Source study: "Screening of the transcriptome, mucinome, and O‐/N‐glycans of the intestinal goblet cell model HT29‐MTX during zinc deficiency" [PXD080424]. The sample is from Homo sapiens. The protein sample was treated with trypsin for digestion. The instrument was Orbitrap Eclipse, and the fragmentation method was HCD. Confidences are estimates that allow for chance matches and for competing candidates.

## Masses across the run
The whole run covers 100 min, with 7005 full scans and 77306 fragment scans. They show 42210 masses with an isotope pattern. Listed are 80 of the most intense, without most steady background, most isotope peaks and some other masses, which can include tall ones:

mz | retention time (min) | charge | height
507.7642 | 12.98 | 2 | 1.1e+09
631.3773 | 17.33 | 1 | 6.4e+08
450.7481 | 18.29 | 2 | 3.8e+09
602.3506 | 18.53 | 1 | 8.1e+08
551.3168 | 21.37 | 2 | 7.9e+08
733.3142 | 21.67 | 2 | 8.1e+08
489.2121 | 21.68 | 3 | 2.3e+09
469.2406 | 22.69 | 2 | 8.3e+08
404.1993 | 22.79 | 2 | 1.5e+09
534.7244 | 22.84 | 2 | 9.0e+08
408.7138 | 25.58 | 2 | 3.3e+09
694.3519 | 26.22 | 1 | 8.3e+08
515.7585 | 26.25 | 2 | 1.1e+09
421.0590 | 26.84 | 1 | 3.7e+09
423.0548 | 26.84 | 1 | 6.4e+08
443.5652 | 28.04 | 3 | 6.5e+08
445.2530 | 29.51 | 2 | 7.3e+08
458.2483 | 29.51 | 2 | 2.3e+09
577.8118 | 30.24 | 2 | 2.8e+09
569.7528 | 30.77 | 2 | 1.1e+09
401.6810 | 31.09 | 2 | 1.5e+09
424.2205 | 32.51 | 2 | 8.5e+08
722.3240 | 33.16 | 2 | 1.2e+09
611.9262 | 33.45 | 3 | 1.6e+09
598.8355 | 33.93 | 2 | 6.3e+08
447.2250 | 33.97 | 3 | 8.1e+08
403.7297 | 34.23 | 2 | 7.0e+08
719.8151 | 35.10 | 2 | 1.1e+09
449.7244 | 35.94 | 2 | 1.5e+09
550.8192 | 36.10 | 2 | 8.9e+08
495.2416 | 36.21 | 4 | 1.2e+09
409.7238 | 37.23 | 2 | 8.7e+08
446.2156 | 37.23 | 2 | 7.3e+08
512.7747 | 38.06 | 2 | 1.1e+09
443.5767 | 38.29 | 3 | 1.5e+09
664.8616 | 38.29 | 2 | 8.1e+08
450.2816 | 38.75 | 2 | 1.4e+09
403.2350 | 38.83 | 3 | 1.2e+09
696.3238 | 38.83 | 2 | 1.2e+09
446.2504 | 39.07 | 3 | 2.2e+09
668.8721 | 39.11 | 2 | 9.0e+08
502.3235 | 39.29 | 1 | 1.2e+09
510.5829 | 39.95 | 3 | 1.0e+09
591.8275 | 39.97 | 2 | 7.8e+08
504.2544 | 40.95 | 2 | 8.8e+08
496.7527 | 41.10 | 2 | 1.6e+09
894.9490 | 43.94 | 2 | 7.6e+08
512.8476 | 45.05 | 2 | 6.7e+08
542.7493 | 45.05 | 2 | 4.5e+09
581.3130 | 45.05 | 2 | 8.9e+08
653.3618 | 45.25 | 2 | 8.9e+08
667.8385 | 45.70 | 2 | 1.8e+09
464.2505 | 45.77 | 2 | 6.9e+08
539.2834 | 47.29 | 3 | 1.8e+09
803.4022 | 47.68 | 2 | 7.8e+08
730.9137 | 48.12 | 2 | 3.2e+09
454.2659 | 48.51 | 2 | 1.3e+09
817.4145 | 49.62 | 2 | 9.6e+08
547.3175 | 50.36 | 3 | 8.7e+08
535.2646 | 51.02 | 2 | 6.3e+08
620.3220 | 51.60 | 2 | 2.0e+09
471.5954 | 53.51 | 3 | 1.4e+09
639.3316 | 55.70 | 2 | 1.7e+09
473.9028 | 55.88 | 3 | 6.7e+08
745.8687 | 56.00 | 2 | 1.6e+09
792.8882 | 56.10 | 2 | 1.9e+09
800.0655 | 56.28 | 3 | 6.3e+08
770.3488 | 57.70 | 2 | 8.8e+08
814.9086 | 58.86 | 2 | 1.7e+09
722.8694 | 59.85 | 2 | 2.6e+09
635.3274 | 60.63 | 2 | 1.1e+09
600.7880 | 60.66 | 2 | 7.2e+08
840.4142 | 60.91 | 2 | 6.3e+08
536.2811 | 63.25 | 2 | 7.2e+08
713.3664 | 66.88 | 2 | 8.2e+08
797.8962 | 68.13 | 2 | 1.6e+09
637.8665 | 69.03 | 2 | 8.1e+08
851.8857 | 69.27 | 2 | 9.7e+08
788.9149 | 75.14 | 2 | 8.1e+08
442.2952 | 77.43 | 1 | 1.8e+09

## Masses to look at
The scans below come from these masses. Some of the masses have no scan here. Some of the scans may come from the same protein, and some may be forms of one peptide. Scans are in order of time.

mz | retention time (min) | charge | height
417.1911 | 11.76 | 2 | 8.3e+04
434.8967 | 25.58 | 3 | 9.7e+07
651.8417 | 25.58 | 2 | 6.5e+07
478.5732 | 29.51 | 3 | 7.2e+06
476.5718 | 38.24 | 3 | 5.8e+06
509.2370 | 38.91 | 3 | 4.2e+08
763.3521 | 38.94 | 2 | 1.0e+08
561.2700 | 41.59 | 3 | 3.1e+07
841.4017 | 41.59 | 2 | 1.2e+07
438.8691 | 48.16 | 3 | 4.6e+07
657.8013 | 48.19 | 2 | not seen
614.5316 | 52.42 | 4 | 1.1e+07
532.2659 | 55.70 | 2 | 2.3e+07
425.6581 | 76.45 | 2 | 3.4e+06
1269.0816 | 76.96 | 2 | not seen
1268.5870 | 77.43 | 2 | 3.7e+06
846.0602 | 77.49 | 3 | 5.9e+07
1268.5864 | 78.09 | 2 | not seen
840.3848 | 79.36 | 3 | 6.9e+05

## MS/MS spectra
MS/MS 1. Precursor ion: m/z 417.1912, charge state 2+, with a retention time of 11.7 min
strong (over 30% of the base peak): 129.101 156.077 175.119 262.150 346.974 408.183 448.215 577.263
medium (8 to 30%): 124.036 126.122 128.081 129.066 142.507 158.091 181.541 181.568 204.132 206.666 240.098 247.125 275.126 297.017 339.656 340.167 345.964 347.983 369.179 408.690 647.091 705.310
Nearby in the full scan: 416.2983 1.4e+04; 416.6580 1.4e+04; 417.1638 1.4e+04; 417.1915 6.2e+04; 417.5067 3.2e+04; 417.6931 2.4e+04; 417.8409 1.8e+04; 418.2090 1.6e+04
Putative peptide: QQEGESR (0.99)
Identified fragments: p-H2O 2+ (408.183); y5 (577.263); y4 (448.215); y2 (262.150); y1 (175.119); b2-NH3 (240.098); y6 (705.310); y1-NH3 (158.091)

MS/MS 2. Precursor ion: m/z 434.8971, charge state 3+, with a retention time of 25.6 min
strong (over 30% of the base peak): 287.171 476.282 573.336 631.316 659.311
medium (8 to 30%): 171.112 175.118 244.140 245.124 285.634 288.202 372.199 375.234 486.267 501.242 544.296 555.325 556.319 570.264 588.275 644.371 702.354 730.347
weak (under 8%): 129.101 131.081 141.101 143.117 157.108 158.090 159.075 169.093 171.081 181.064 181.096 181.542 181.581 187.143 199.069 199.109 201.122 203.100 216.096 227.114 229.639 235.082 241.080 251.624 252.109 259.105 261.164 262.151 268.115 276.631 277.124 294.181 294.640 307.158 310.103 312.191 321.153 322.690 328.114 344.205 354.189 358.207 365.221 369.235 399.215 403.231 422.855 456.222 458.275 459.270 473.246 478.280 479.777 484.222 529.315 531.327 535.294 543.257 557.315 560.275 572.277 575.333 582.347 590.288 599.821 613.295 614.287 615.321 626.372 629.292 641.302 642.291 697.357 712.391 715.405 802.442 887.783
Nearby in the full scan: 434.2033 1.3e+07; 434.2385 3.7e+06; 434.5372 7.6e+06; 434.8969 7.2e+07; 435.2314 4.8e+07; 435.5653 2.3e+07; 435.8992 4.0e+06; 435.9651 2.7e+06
Putative peptide: RSQESAAPTLSR (0.99)
Identified fragments: y5 (573.336); b6 (659.311); y4 (476.282); a6 (631.316); y5 2+ (287.171); a7 (702.354); b5-H2O (570.264); b5 (588.275); b7 (730.347); b4 (501.242); y1 (175.118); b5-H2O 2+ (285.634); y3 (375.234); y5-H2O (555.325); b3 (372.199); y6 (644.371); PT-CO internal (171.112); y2-NH3 (245.124); b2 (244.140); PT internal (199.109); y2 (262.151); a5 (560.275); a4 (473.246); PT-H2O internal (181.096); b5 2+ (294.640); y1-NH3 (158.090); y7 (715.405); b6-H2O 2+ (321.153); y4-H2O (458.275); y7 2+ (358.207); SQ internal (216.096); PTL-H2O internal (294.181); b6-H2O (641.302); b2-NH3 (227.114); y1-H2O (157.108); LS internal (201.122); a3 (344.205); y4-H2O 2+ (229.639); y8 (802.442); y6 2+ (322.690); SA internal (159.075); b3-H2O (354.189); PTL internal (312.191); SA-CO internal (131.081)

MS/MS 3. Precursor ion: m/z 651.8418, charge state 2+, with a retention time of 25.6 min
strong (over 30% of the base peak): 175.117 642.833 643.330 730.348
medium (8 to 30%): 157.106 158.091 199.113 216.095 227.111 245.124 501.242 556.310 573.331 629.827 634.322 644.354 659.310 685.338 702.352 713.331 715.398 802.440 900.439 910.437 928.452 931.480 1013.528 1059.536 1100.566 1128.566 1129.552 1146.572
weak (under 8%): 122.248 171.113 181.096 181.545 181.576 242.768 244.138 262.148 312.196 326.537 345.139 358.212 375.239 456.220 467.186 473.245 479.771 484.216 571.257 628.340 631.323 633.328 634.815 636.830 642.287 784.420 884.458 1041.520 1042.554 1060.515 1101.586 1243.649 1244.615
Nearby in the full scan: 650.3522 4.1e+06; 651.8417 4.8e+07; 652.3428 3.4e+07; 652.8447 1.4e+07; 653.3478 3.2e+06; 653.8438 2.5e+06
Same neutral mass as scan 2, at another charge and at about the same time. The peaks in common include that scan's b7, y1, y2, y3, y5, y7, y7 2+ and y8.
Putative peptide: RSQESAAPTLSR (0.99)
Identified fragments: p-NH3 2+ (643.330); b7 (730.348); y1 (175.117); p-H2O 2+ (642.833); y11 (1146.572); y8 (802.440); a7 (702.352); b11 (1128.566); b9 (928.452); y9 (931.480); y2-NH3 (245.124); y5-NH3 (556.310); b6 (659.310); y10 (1059.536); b4 (501.242); b9-H2O (910.437); b2-NH3 (227.111); y1-NH3 (158.091); y5 (573.331); y1-H2O (157.106); y11-NH3 (1129.552); a10 (1013.528); b7-NH3 (713.331); SQ internal (216.095); a11 (1100.566); y7 (715.398); b6-NH3 (642.287); b9-NH3 2+ (456.220); y7 2+ (358.212); b10 (1041.520); a4 (473.245); y2 (262.148); b4-NH3 (484.216); y3 (375.239); SQE internal (345.139); y8-H2O (784.420); b2 (244.138); b5-NH3 (571.257)

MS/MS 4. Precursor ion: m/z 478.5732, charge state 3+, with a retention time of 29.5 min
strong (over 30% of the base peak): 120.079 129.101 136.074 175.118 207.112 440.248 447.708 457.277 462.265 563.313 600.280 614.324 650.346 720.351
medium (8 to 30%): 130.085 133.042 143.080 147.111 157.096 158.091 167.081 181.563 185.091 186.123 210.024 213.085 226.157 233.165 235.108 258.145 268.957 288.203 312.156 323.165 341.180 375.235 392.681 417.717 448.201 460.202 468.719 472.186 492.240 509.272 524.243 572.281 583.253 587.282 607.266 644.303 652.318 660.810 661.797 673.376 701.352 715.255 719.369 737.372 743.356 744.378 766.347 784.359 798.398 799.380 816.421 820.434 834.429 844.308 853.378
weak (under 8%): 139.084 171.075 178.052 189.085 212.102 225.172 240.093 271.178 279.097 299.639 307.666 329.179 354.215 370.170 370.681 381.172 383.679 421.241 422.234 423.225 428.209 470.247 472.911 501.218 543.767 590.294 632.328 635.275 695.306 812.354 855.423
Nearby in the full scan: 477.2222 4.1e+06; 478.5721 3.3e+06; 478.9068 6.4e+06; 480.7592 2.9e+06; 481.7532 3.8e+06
Putative peptide: KPDVC[+57.0215]PSSTSSLR (0.99)
Identified fragments: b5 (600.280); y6 (650.346); y4 (462.265); y5 (563.313); y1 (175.118); y7-NH3 (720.351); b4 (440.248); y7 (737.372); y3 (375.235); immonium C(cam) (133.042); PDV internal (312.156); PDVC[+57.0215] internal (472.186); y8 (834.429); a5 (572.281); y1-NH3 (158.091); b7 (784.359); b3 (341.180); PSSTS internal (460.202); b7-H2O (766.347); y2 (288.203); y8 2+ (417.717); y8-H2O (816.421); b7 2+ (392.681); y7-H2O (719.369); b8-H2O (853.378); b2 (226.157); y12-H2O 2+ (644.303); b5-NH3 (583.253); y2-NH3 (271.178); y6-H2O (632.328); b4-H2O (422.234); b4-NH3 (423.225); b7-H2O 2+ (383.679)

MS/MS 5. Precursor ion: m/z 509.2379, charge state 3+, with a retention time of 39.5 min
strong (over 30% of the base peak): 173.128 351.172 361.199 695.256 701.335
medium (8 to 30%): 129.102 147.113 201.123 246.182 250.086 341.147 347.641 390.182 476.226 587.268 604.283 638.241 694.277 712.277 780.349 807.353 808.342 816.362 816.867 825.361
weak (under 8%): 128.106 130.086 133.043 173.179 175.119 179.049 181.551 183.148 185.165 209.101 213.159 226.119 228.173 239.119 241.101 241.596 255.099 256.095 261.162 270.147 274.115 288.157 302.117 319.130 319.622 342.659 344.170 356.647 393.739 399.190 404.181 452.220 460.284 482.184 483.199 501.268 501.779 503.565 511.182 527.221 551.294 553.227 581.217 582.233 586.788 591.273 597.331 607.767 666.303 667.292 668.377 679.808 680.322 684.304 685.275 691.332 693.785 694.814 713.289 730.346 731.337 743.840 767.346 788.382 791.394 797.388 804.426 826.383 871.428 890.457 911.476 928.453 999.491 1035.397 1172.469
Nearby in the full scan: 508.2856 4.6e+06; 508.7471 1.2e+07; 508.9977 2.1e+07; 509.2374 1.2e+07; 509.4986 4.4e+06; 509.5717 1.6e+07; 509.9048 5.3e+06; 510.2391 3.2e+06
Putative peptide: QC[+57.0215]THAGGLPQDWR (0.99)
Identified fragments: y2 (361.199); y5 (701.335); y5 2+ (351.172); b7-NH3 (695.256); y4 (604.283); b8-NH3 (808.342); b7-H2O 2+ (347.641); y3 (476.226); PQD internal (341.147); b7-H2O (694.277); y4-NH3 (587.268); b7 (712.277); b6-NH3 (638.241); b8-H2O (807.353); b8 (825.361); PQ internal (226.119); y5-NH3 2+ (342.659); b5-NH3 (581.217); y8 (928.453); y1 (175.119); b6-H2O 2+ (319.130); y2-NH3 (344.170); b7 2+ (356.647); b4-H2O 2+ (255.099); y5-NH3 (684.304); b6-NH3 2+ (319.622); p-NH3 3+ (503.565); b8-H2O 2+ (404.181); immonium C(cam) (133.043); y9 (999.491); b12-H2O 2+ (667.292); HA internal (209.101); y6-NH3 (797.388); PQDW internal (527.221); y7 (871.428)

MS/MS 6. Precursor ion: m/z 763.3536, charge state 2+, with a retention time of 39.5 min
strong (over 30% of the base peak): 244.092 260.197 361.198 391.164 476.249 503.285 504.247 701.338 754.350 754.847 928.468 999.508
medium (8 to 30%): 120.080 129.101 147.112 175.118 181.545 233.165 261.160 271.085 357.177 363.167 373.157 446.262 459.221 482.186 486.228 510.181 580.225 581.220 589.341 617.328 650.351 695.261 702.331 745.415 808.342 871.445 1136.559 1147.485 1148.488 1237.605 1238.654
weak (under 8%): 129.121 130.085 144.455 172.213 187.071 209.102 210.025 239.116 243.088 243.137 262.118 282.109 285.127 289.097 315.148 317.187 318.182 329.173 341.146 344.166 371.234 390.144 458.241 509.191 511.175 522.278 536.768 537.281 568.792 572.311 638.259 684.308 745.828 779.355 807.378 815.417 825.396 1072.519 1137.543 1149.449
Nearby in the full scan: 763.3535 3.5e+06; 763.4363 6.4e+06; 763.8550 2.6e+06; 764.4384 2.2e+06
The same neutral mass as scan 5, at another charge and at about the same time. Recurring here: scan 5's y1, y2, y5, y7, y8 and y9.
Putative peptide: QC[+57.0215]THAGGLPQDWR (0.99)
Identified fragments: y2 (361.198); p-NH3 2+ (754.847); y8 (928.468); p-H2O 2+ (754.350); y9 (999.508); QD internal (244.092); y5 (701.338); b4-NH3 (510.181); y10 (1136.559); y11 (1237.605); b7-NH3 (695.261); b11-NH3 (1148.488); y1 (175.118); b5-NH3 (581.220); y7 (871.445); b8-NH3 (808.342); b2-H2O (271.085); b5-H2O (580.225); b11-H2O (1147.485); b2 (289.097); PQD internal (341.146); y2-NH3 (344.166); b4-H2O (509.191); y5-NH3 (684.308); y10 2+ (568.792); HA internal (209.102); b3 (390.144); TH internal (239.116)

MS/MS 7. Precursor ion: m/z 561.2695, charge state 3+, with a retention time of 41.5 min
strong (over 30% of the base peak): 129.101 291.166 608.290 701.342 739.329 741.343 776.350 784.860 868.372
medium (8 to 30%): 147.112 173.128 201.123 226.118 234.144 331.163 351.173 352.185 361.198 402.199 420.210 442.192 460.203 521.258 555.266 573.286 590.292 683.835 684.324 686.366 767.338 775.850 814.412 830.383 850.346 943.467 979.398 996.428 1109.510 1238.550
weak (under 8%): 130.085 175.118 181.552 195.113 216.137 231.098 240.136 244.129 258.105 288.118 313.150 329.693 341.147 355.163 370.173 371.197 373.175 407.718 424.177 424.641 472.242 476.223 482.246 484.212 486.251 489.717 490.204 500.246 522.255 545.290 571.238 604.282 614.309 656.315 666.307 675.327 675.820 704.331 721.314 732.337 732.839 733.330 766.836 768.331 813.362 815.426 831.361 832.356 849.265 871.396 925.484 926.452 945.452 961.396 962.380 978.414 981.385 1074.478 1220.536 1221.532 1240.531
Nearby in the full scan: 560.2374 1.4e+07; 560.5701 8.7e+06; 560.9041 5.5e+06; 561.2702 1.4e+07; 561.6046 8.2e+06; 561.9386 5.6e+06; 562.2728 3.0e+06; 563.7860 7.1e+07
Against scan 6, the neutral mass is about 156.09 Da heavier. Recurring here: scan 6's y1, y2 and y5.
Putative peptide: RQC[+57.0215]THAGGLPQDWR (0.95)
Identified fragments: b8 (868.372); y5 (701.342); y2 (361.198); y5 2+ (351.173); p-H2O 3+ (555.266); y6 (814.412); y4 (604.282); y1 (175.118); y3 (476.223); y6 2+ (407.718); y9 2+ (500.246)

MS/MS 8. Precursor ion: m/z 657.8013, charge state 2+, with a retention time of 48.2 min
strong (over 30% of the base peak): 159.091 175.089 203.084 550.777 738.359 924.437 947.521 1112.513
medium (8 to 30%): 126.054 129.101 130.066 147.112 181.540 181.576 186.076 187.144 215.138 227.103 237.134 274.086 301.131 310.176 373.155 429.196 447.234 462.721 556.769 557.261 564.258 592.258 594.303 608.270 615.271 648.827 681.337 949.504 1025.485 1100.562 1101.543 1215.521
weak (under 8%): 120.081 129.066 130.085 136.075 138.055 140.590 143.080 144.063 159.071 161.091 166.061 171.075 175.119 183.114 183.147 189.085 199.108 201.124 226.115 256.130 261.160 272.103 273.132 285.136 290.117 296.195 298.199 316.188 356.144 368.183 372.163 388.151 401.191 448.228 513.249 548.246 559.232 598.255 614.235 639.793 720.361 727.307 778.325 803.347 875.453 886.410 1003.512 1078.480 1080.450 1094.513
Putative peptide: VCSTWGSFHYK (0.99)
Identified fragments: y6 (738.359); y7 (924.437); b2 (203.084); y9 (1112.513); immonium W (159.091); a2 (175.089); y10 (1215.521); y1-H2O (129.101); y8 (1025.485); y3 (447.234); b4-H2O (373.155); y2 (310.176); HY internal (301.131); y10 2+ (608.270); y5 (681.337); y4 (594.303); y9 2+ (556.769); y7 2+ (462.721); y1 (147.112); HY-CO internal (273.132); b3-H2O (272.103); immonium Y (136.075); y8 2+ (513.249); ST internal (189.085); FH internal (285.136); ST-H2O internal (171.075); ST-CO internal (161.091); y9-H2O (1094.513); b3 (290.117); y1-NH3 (130.085); immonium F (120.081); y9-NH3 2+ (548.246); b5-H2O (559.232)

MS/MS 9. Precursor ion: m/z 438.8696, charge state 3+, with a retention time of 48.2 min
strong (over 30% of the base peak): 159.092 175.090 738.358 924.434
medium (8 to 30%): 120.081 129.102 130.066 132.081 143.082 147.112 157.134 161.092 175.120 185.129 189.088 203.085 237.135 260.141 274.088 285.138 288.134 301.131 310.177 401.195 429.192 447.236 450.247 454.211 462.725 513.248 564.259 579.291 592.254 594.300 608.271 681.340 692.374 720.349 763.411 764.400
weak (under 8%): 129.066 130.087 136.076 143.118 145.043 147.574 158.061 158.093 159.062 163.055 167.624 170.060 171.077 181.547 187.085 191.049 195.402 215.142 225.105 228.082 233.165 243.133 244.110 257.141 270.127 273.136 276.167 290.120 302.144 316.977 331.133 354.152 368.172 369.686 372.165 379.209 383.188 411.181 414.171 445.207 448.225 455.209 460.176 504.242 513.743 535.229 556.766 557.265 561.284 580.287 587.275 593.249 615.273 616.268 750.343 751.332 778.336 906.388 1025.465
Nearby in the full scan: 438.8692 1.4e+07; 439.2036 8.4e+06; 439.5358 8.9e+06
The same neutral mass as scan 8, in a different charge state and at about the same time. The peaks in common include that scan's y5, y6, y7, y7 2+, y8, y8 2+, y9 2+ and y10 2+.
Putative peptide: VCSTWGSFHYK (0.99)
Identified fragments: immonium W (159.092); y6 (738.358); y7 (924.434); a2 (175.090); y7-NH3 2+ (454.211); b2 (203.085); y2 (310.177); GSFH internal (429.192); y3 (447.236); y7 2+ (462.725); y5 (681.340); HY internal (301.131); TW-CO internal (260.141); immonium F (120.081); y4 (594.300); y1-H2O (129.102); ST-CO internal (161.092); FH internal (285.138); y1 (147.112); y10 2+ (608.271); TW internal (288.134); y8 2+ (513.248); y6-H2O (720.349); ST internal (189.088); immonium Y (136.076); HY-CO internal (273.136); SFH internal (372.165); y1-NH3 (130.087); y8-H2O 2+ (504.242); y8 (1025.465); y9 2+ 13C (557.265); y9 2+ (556.766); SFHY internal (535.229); CS internal (191.049); WG internal (244.110); CS-CO internal (163.055); ST-H2O internal (171.077); FH-CO internal (257.141); y6 2+ (369.686); b3 (290.120)

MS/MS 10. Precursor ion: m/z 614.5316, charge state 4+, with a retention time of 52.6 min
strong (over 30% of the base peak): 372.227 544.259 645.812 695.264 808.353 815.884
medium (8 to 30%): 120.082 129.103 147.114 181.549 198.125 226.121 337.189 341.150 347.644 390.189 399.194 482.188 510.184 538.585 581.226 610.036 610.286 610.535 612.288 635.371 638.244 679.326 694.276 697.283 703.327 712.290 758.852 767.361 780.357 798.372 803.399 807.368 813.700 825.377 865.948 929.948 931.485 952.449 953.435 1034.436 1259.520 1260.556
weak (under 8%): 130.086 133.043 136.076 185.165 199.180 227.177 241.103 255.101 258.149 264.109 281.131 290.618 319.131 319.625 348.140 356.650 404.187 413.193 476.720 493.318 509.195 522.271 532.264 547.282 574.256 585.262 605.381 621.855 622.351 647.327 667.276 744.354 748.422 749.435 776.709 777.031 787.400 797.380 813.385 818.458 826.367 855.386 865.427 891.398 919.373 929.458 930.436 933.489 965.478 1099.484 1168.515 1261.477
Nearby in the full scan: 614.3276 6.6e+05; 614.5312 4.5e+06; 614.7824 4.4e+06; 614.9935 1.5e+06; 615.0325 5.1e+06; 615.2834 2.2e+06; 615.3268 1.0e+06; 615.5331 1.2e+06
Against scan 5, this peptide measures about 929.41 Da heavier. Recurring here: that scan's b7, b7 2+ and b8. Moved by the same mass, divided by the ion's charge: that scan's y5 2+ to 815.884 (y13 2+ here).
Putative peptide: QC[+57.0215]THAGGLPQDWRGPDFC[+57.0215]PQK (0.99)
Identified fragments: y13 2+ (815.884); y13 3+ (544.259); b7-NH3 (695.264); y10 2+ (645.812); b8-NH3 (808.353); y3 (372.227); p-NH3 4+ (610.286); PQ internal (226.121); p-NH3 4+ 13C (610.535); p-H2O 4+ (610.036); y11 2+ (703.327); b4-NH3 (510.184); b7-H2O 2+ (347.644); PQD internal (341.150); y12 2+ (767.361); b8-H2O (807.368); b8 (825.377); y5 (679.326); y12-NH3 2+ (758.852); b5-NH3 (581.226); y1-H2O (129.103); b7 (712.290); b6-NH3 (638.244); b17-H2O 2+ (953.435); b7-H2O (694.276); y1 (147.114); immonium F (120.082); PQ-CO internal (198.125); y2-NH3 (258.149); b7-NH3 2+ (348.140); y7 (891.398); b4-H2O (509.195); b8-H2O 2+ (404.187); b6-H2O 2+ (319.131); y16 2+ (929.458); y4 (532.264); b4-H2O 2+ (255.101); b6-NH3 2+ (319.625); b7 2+ (356.650); b8 2+ (413.193); a8 (797.380); b11-H2O 2+ (574.256); b4 2+ (264.109); b5-H2O 2+ (290.618); immonium C(cam) (133.043); y8-H2O (930.436); y1-NH3 (130.086)

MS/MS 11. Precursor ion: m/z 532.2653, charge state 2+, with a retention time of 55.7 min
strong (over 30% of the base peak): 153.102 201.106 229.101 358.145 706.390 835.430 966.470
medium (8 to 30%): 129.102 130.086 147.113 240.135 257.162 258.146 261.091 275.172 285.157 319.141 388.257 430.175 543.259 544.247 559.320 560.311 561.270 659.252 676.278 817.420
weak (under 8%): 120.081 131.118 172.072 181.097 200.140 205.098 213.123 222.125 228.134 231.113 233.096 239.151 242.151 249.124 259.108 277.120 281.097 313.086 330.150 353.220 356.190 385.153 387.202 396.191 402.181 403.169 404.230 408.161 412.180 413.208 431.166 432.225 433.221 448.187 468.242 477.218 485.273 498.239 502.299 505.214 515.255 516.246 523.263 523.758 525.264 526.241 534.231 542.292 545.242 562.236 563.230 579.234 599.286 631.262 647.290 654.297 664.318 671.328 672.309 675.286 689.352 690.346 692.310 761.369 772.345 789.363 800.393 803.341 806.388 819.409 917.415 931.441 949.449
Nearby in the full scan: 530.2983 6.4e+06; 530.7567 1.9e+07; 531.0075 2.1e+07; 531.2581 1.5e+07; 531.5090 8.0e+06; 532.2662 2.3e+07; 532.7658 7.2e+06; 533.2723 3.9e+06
Putative peptide: PMEFGNLQK (0.99)
Identified fragments: a2 (201.106); y7 (835.430); y8 (966.470); b2 (229.101); y6 (706.390); b3 (358.145); y5 (559.320); y2-NH3 (258.146); y1-H2O (129.102); y7-H2O (817.420); y2 (275.172); FGN internal (319.141); y2-H2O (257.162); b6 (676.278); y1 (147.113); y3 (388.257); ME internal (261.091); y1-NH3 (130.086); GNL internal (285.157); b6-NH3 (659.252); b4 (505.214); b7 (789.363); GN internal (172.072); FGNL internal (432.225); LQ internal (242.151); b5 (562.236); y8-NH3 (949.449); y4 (502.299); ME-CO internal (233.096); EFGN internal (448.187); immonium F (120.081); EF-H2O internal (259.108); a7 (761.369); y5-NH3 (542.292); p-NH3 2+ (523.758); a4 (477.218); EF-CO internal (249.124); y4-NH3 (485.273); a3 (330.150); EF internal (277.120); MEF internal (408.161); NL-CO internal (200.140); NL internal (228.134); FG internal (205.098); p-H2O 2+ (523.263); b8 (917.415)

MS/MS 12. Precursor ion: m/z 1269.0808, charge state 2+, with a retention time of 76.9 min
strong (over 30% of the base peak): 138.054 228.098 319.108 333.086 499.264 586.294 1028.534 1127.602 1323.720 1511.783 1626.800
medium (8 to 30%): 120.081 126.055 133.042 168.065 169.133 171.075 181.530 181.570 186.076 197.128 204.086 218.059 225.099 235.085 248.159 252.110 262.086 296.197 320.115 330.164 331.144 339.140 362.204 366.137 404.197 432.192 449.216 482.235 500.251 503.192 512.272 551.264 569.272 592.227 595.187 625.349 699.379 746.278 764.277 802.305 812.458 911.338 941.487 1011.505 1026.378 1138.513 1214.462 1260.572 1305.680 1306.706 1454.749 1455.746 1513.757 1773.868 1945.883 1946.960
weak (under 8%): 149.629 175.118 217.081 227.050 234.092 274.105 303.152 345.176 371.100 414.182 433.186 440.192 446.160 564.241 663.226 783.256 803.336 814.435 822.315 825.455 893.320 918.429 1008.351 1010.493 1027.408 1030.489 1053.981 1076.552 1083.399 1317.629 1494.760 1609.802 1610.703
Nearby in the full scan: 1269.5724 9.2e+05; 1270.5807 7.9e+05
Putative peptide: TC[+57.0215]GLC[+57.0215]GDFN[+0.9840]GMPVVSELLSHNTK (0.99)
Identified fragments: y12 (1323.720); b3 (319.108); y5 (586.294); y9 (1028.534); y14 (1511.783); C[+57.0215]GD internal (333.086); y15 (1626.800); y4 (499.264); y10 (1127.602); C[+57.0215]GL internal (331.144); y6 (699.379); y3 (362.204); b2 (262.086); C[+57.0215]G internal (218.059); a4 (404.197); b4 (432.192); HN internal (252.110); SH internal (225.099); PV internal (197.128); immonium C(cam) (133.042); y7 (812.458); PVVSE internal (512.272); b9 (1026.378); b7 (764.277); y13 13C (1455.746); PVV internal (296.197); y16 (1773.868); y13 (1454.749); b5 (592.227); y12-NH3 (1306.706); y8 (941.487); PV-CO internal (169.133); SHN internal (339.140); y4-NH3 (482.235); p-NH3 2+ (1260.572); b8 (911.338); SEL internal (330.164); y5-NH3 (569.272); y9-NH3 (1011.505); y2 (248.159); immonium F (120.081); y15-NH3 (1609.802); y14-NH3 (1494.760); a2 (234.092); y3-NH3 (345.176); b8-H2O (893.320); b10 (1083.399); SHNT internal (440.192); b9-H2O (1008.351); b4-H2O (414.182); SE internal (217.081)

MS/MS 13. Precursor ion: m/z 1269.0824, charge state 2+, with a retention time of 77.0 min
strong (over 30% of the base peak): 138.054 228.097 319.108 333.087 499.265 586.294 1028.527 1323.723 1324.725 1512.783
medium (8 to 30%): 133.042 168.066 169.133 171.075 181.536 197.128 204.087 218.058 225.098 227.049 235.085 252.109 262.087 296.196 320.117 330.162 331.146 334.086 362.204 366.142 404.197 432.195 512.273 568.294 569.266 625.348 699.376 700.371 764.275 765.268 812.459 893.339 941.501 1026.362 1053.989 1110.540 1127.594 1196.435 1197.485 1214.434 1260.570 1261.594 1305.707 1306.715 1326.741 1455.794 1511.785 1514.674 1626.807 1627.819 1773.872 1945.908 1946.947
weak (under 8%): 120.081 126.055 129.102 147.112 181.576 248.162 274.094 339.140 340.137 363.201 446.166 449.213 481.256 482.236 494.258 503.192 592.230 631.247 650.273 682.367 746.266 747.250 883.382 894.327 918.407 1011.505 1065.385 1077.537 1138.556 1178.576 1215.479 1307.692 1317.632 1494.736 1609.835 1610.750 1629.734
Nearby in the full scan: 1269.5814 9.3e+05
The same precursor as scan 12 and at about the same time. Shared peaks include scan 12's y7, y8, y9, y10, y12, y14, y15 and y16.
Putative peptide: TC[+57.0215]GLC[+57.0215]GDFN[+0.9840]GMPVVSELLSHNTK (0.99)
Identified fragments: y12 13C (1324.725); y12 (1323.723); b3 (319.108); y5 (586.294); y9 (1028.527); y14 13C (1512.783); C[+57.0215]GD internal (333.087); y4 (499.265); y15 13C (1627.819); y3 (362.204); y14 (1511.785); y10 (1127.594); y15 (1626.807); b2 (262.087); y6 (699.376); a4 (404.197); b4 (432.195); C[+57.0215]G internal (218.058); C[+57.0215]GL internal (331.146); y7 (812.459); HN internal (252.109); b7 (764.275); PV-CO internal (169.133); immonium C(cam) (133.042); SH internal (225.098); y12-NH3 (1306.715); PVV internal (296.196); PV internal (197.128); y16 (1773.872); y8 (941.501); b11 (1214.434); p-NH3 2+ (1260.570); b9 (1026.362); y5-NH3 (569.266); PVVSE internal (512.273); y18 (1945.908); b11-H2O (1196.435); y12-H2O (1305.707); y5-H2O (568.294); b8-H2O (893.339); b7-H2O (746.266); immonium F (120.081); y21 2+ (1138.556); y4-NH3 (482.236); y1-H2O (129.102); y1 (147.112); b5 (592.230); y2 (248.162); SHN internal (339.140); y14-NH3 (1494.736); y9-NH3 (1011.505); y4-H2O (481.256); b10-H2O (1065.385)

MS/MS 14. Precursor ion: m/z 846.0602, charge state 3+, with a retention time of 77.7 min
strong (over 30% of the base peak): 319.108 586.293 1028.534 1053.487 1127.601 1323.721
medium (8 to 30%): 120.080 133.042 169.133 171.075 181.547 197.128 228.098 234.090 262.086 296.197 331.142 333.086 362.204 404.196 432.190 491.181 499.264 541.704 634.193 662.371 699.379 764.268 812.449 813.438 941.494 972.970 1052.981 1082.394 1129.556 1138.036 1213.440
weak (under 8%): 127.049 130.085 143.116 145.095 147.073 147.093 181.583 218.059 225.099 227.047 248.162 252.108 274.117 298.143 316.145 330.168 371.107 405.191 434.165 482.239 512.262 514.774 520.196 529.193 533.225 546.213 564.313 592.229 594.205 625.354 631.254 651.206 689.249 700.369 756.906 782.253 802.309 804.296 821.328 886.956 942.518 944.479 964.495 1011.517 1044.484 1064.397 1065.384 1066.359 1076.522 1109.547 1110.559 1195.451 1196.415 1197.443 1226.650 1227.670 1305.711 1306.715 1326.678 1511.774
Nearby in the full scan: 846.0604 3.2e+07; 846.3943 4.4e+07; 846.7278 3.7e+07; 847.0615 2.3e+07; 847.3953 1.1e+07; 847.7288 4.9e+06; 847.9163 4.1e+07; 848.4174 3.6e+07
Relative to scan 12, this peptide measures about 0.99 Da lighter. Recurring here: scan 12's y5, y6, y7, y8, y9, y10, y12 and y14. Shifted by that mass: scan 12's b10 to 1082.394.
Putative peptide: TC[+57.0215]GLC[+57.0215]GDFNGMPVVSELLSHNTK (0.99)
Identified fragments: y12 (1323.721); y9 (1028.534); b3 (319.108); y5 (586.293); y19 2+ 13C (1053.487); y10 (1127.601); b2 (262.086); PV internal (197.128); y19 2+ (1052.981); y12 2+ (662.371); PV-CO internal (169.133); y6 (699.379); y4 (499.264); y18 2+ (972.970); a4 (404.196); y21 2+ (1138.036); y7 (812.449); C[+57.0215]GD internal (333.086); b4 (432.190); y3 (362.204); b10 (1082.394); b7 (764.268); b11 (1213.440); C[+57.0215]GL internal (331.142); immonium F (120.080); a2 (234.090); y8 (941.494); PVV internal (296.197); immonium C(cam) (133.042); GDFN internal (434.165); y17 2+ (944.479); y10-NH3 (1110.559); C[+57.0215]G internal (218.059); y14 (1511.774); b10-NH3 (1065.384); y19-NH3 2+ (1044.484); y11 (1226.650); HN internal (252.108); y12-NH3 (1306.715); b11-NH3 (1196.415); y20 2+ (1109.547); PVVSEL internal (625.354); b10-H2O (1064.397); y10 2+ (564.313); b11-H2O (1195.451); y16 2+ (886.956); y12-H2O (1305.711); y4-NH3 (482.239); b5 (592.229); SH internal (225.099); y9 2+ (514.774); y2 (248.162); y9-NH3 (1011.517); SEL internal (330.168); y1-NH3 (130.085)

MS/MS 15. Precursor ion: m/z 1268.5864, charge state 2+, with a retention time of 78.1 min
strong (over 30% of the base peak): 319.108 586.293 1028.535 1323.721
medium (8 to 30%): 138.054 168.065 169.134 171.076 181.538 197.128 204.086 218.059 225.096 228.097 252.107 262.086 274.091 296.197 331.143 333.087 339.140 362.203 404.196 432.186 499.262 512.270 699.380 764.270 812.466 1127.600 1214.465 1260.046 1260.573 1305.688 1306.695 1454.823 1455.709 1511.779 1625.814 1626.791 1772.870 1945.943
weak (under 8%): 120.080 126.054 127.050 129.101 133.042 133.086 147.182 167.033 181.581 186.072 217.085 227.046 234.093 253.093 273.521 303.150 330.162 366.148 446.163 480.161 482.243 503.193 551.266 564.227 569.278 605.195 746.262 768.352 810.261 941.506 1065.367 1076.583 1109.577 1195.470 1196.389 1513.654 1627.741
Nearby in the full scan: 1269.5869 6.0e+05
Same neutral mass as scan 14, at another charge and at about the same time. The peaks in common include that scan's y5, y6, y7, y8, y9, y10, y12 and y14.
Putative peptide: TC[+57.0215]GLC[+57.0215]GDFNGMPVVSELLSHNTK (0.99)
Identified fragments: y12 (1323.721); y5 (586.293); b3 (319.108); y9 (1028.535); y14 (1511.779); y4 (499.262); C[+57.0215]GD internal (333.087); y10 (1127.600); y6 (699.380); b2 (262.086); y3 (362.203); b4 (432.186); b7 (764.270); a4 (404.196); y7 (812.466); C[+57.0215]GL internal (331.143); SH internal (225.096); y12-NH3 (1306.695); C[+57.0215]G internal (218.059); HN internal (252.107); PVVSE internal (512.270); PV internal (197.128); y16 (1772.870); PVV internal (296.197); PV-CO internal (169.134); SHN internal (339.140); y15 (1625.814); y8 (941.506); immonium C(cam) (133.042); b7-H2O (746.262); y4-NH3 (482.243); b10-NH3 (1065.367); a2 (234.093); y10-H2O (1109.577); y5-NH3 (569.278); immonium F (120.080); y1-H2O (129.101)

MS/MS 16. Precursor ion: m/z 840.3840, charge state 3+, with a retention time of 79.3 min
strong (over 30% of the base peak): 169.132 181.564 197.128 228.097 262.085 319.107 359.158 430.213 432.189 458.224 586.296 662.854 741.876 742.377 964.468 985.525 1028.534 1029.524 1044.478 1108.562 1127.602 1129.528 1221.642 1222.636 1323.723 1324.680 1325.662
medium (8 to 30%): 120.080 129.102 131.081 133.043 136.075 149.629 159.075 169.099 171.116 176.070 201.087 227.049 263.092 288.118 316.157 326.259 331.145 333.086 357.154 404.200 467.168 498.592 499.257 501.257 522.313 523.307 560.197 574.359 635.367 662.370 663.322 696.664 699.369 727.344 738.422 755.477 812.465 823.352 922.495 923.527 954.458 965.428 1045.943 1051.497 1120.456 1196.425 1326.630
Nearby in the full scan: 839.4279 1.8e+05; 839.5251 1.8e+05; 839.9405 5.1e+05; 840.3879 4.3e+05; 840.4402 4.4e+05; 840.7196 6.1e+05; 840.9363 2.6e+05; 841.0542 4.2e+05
Against scan 15, the neutral mass is about 17.03 Da lighter. The peaks in common include that scan's b4, y4, y5, y6, y7, y9, y10 and y12.
Putative peptide: TC[+57.0215]GLC[+57.0215]GDFN[-17.0265]GMPVVSELLSHNTK (0.70); or something unlisted (0.30)
Identified fragments: b3 (319.107); y19 2+ (1044.478); y12 (1323.723); b2 (262.085); y9 (1028.534); y10 (1127.602); y18 2+ (964.468); y5 (586.296); y21 2+ (1129.528); b4 (432.189); immonium F (120.080); y7 (812.465); y6 (699.369); y12 2+ (662.370); b11 (1196.425); y1-H2O (129.102); y4 (499.257); C[+57.0215]GL internal (331.145); C[+57.0215]GD internal (333.086); immonium C(cam) (133.043)

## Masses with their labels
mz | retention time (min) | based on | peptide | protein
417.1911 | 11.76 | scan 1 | QQEGESR | LDHA (or a close relative)
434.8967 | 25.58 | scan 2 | RSQESAAPTLSR | MUC5AC
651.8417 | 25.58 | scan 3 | RSQESAAPTLSR | MUC5AC
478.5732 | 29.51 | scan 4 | KPDVC[+57.0215]PSSTSSLR | IFI30
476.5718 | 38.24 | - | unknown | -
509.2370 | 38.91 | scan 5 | QC[+57.0215]THAGGLPQDWR | MUC5AC
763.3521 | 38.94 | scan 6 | QC[+57.0215]THAGGLPQDWR | MUC5AC
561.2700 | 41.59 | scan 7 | RQC[+57.0215]THAGGLPQDWR | MUC5AC
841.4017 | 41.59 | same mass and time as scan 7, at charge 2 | RQC[+57.0215]THAGGLPQDWR | MUC5AC
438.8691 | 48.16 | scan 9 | VCSTWGSFHYK | MUC5AC
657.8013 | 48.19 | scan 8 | VCSTWGSFHYK | MUC5AC
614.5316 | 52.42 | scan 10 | QC[+57.0215]THAGGLPQDWRGPDFC[+57.0215]PQK | MUC5AC
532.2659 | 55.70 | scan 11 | PMEFGNLQK | MUC5AC
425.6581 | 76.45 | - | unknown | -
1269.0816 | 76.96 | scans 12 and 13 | TC[+57.0215]GLC[+57.0215]GDFN[+0.9840]GMPVVSELLSHNTK | MUC5AC
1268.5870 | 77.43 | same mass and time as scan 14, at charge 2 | TC[+57.0215]GLC[+57.0215]GDFNGMPVVSELLSHNTK | MUC5AC
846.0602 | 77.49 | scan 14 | TC[+57.0215]GLC[+57.0215]GDFNGMPVVSELLSHNTK | MUC5AC
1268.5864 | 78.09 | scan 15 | TC[+57.0215]GLC[+57.0215]GDFNGMPVVSELLSHNTK | MUC5AC
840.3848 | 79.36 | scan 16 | TC[+57.0215]GLC[+57.0215]GDFN[-17.0265]GMPVVSELLSHNTK (uncertain) | MUC5AC, if the peptide is right

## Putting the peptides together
- Scans 2, 3, 5, 6, 7, 8, 9, 10, 11, 12, 13, 14 and 15: 7 peptides of Mucin-5AC (MUC5AC, P98088). These scans cover residues 80-90, 124-135, 207-229, 232-240 and 316-337 of its 5654 residues. Scan 16 may belong here too.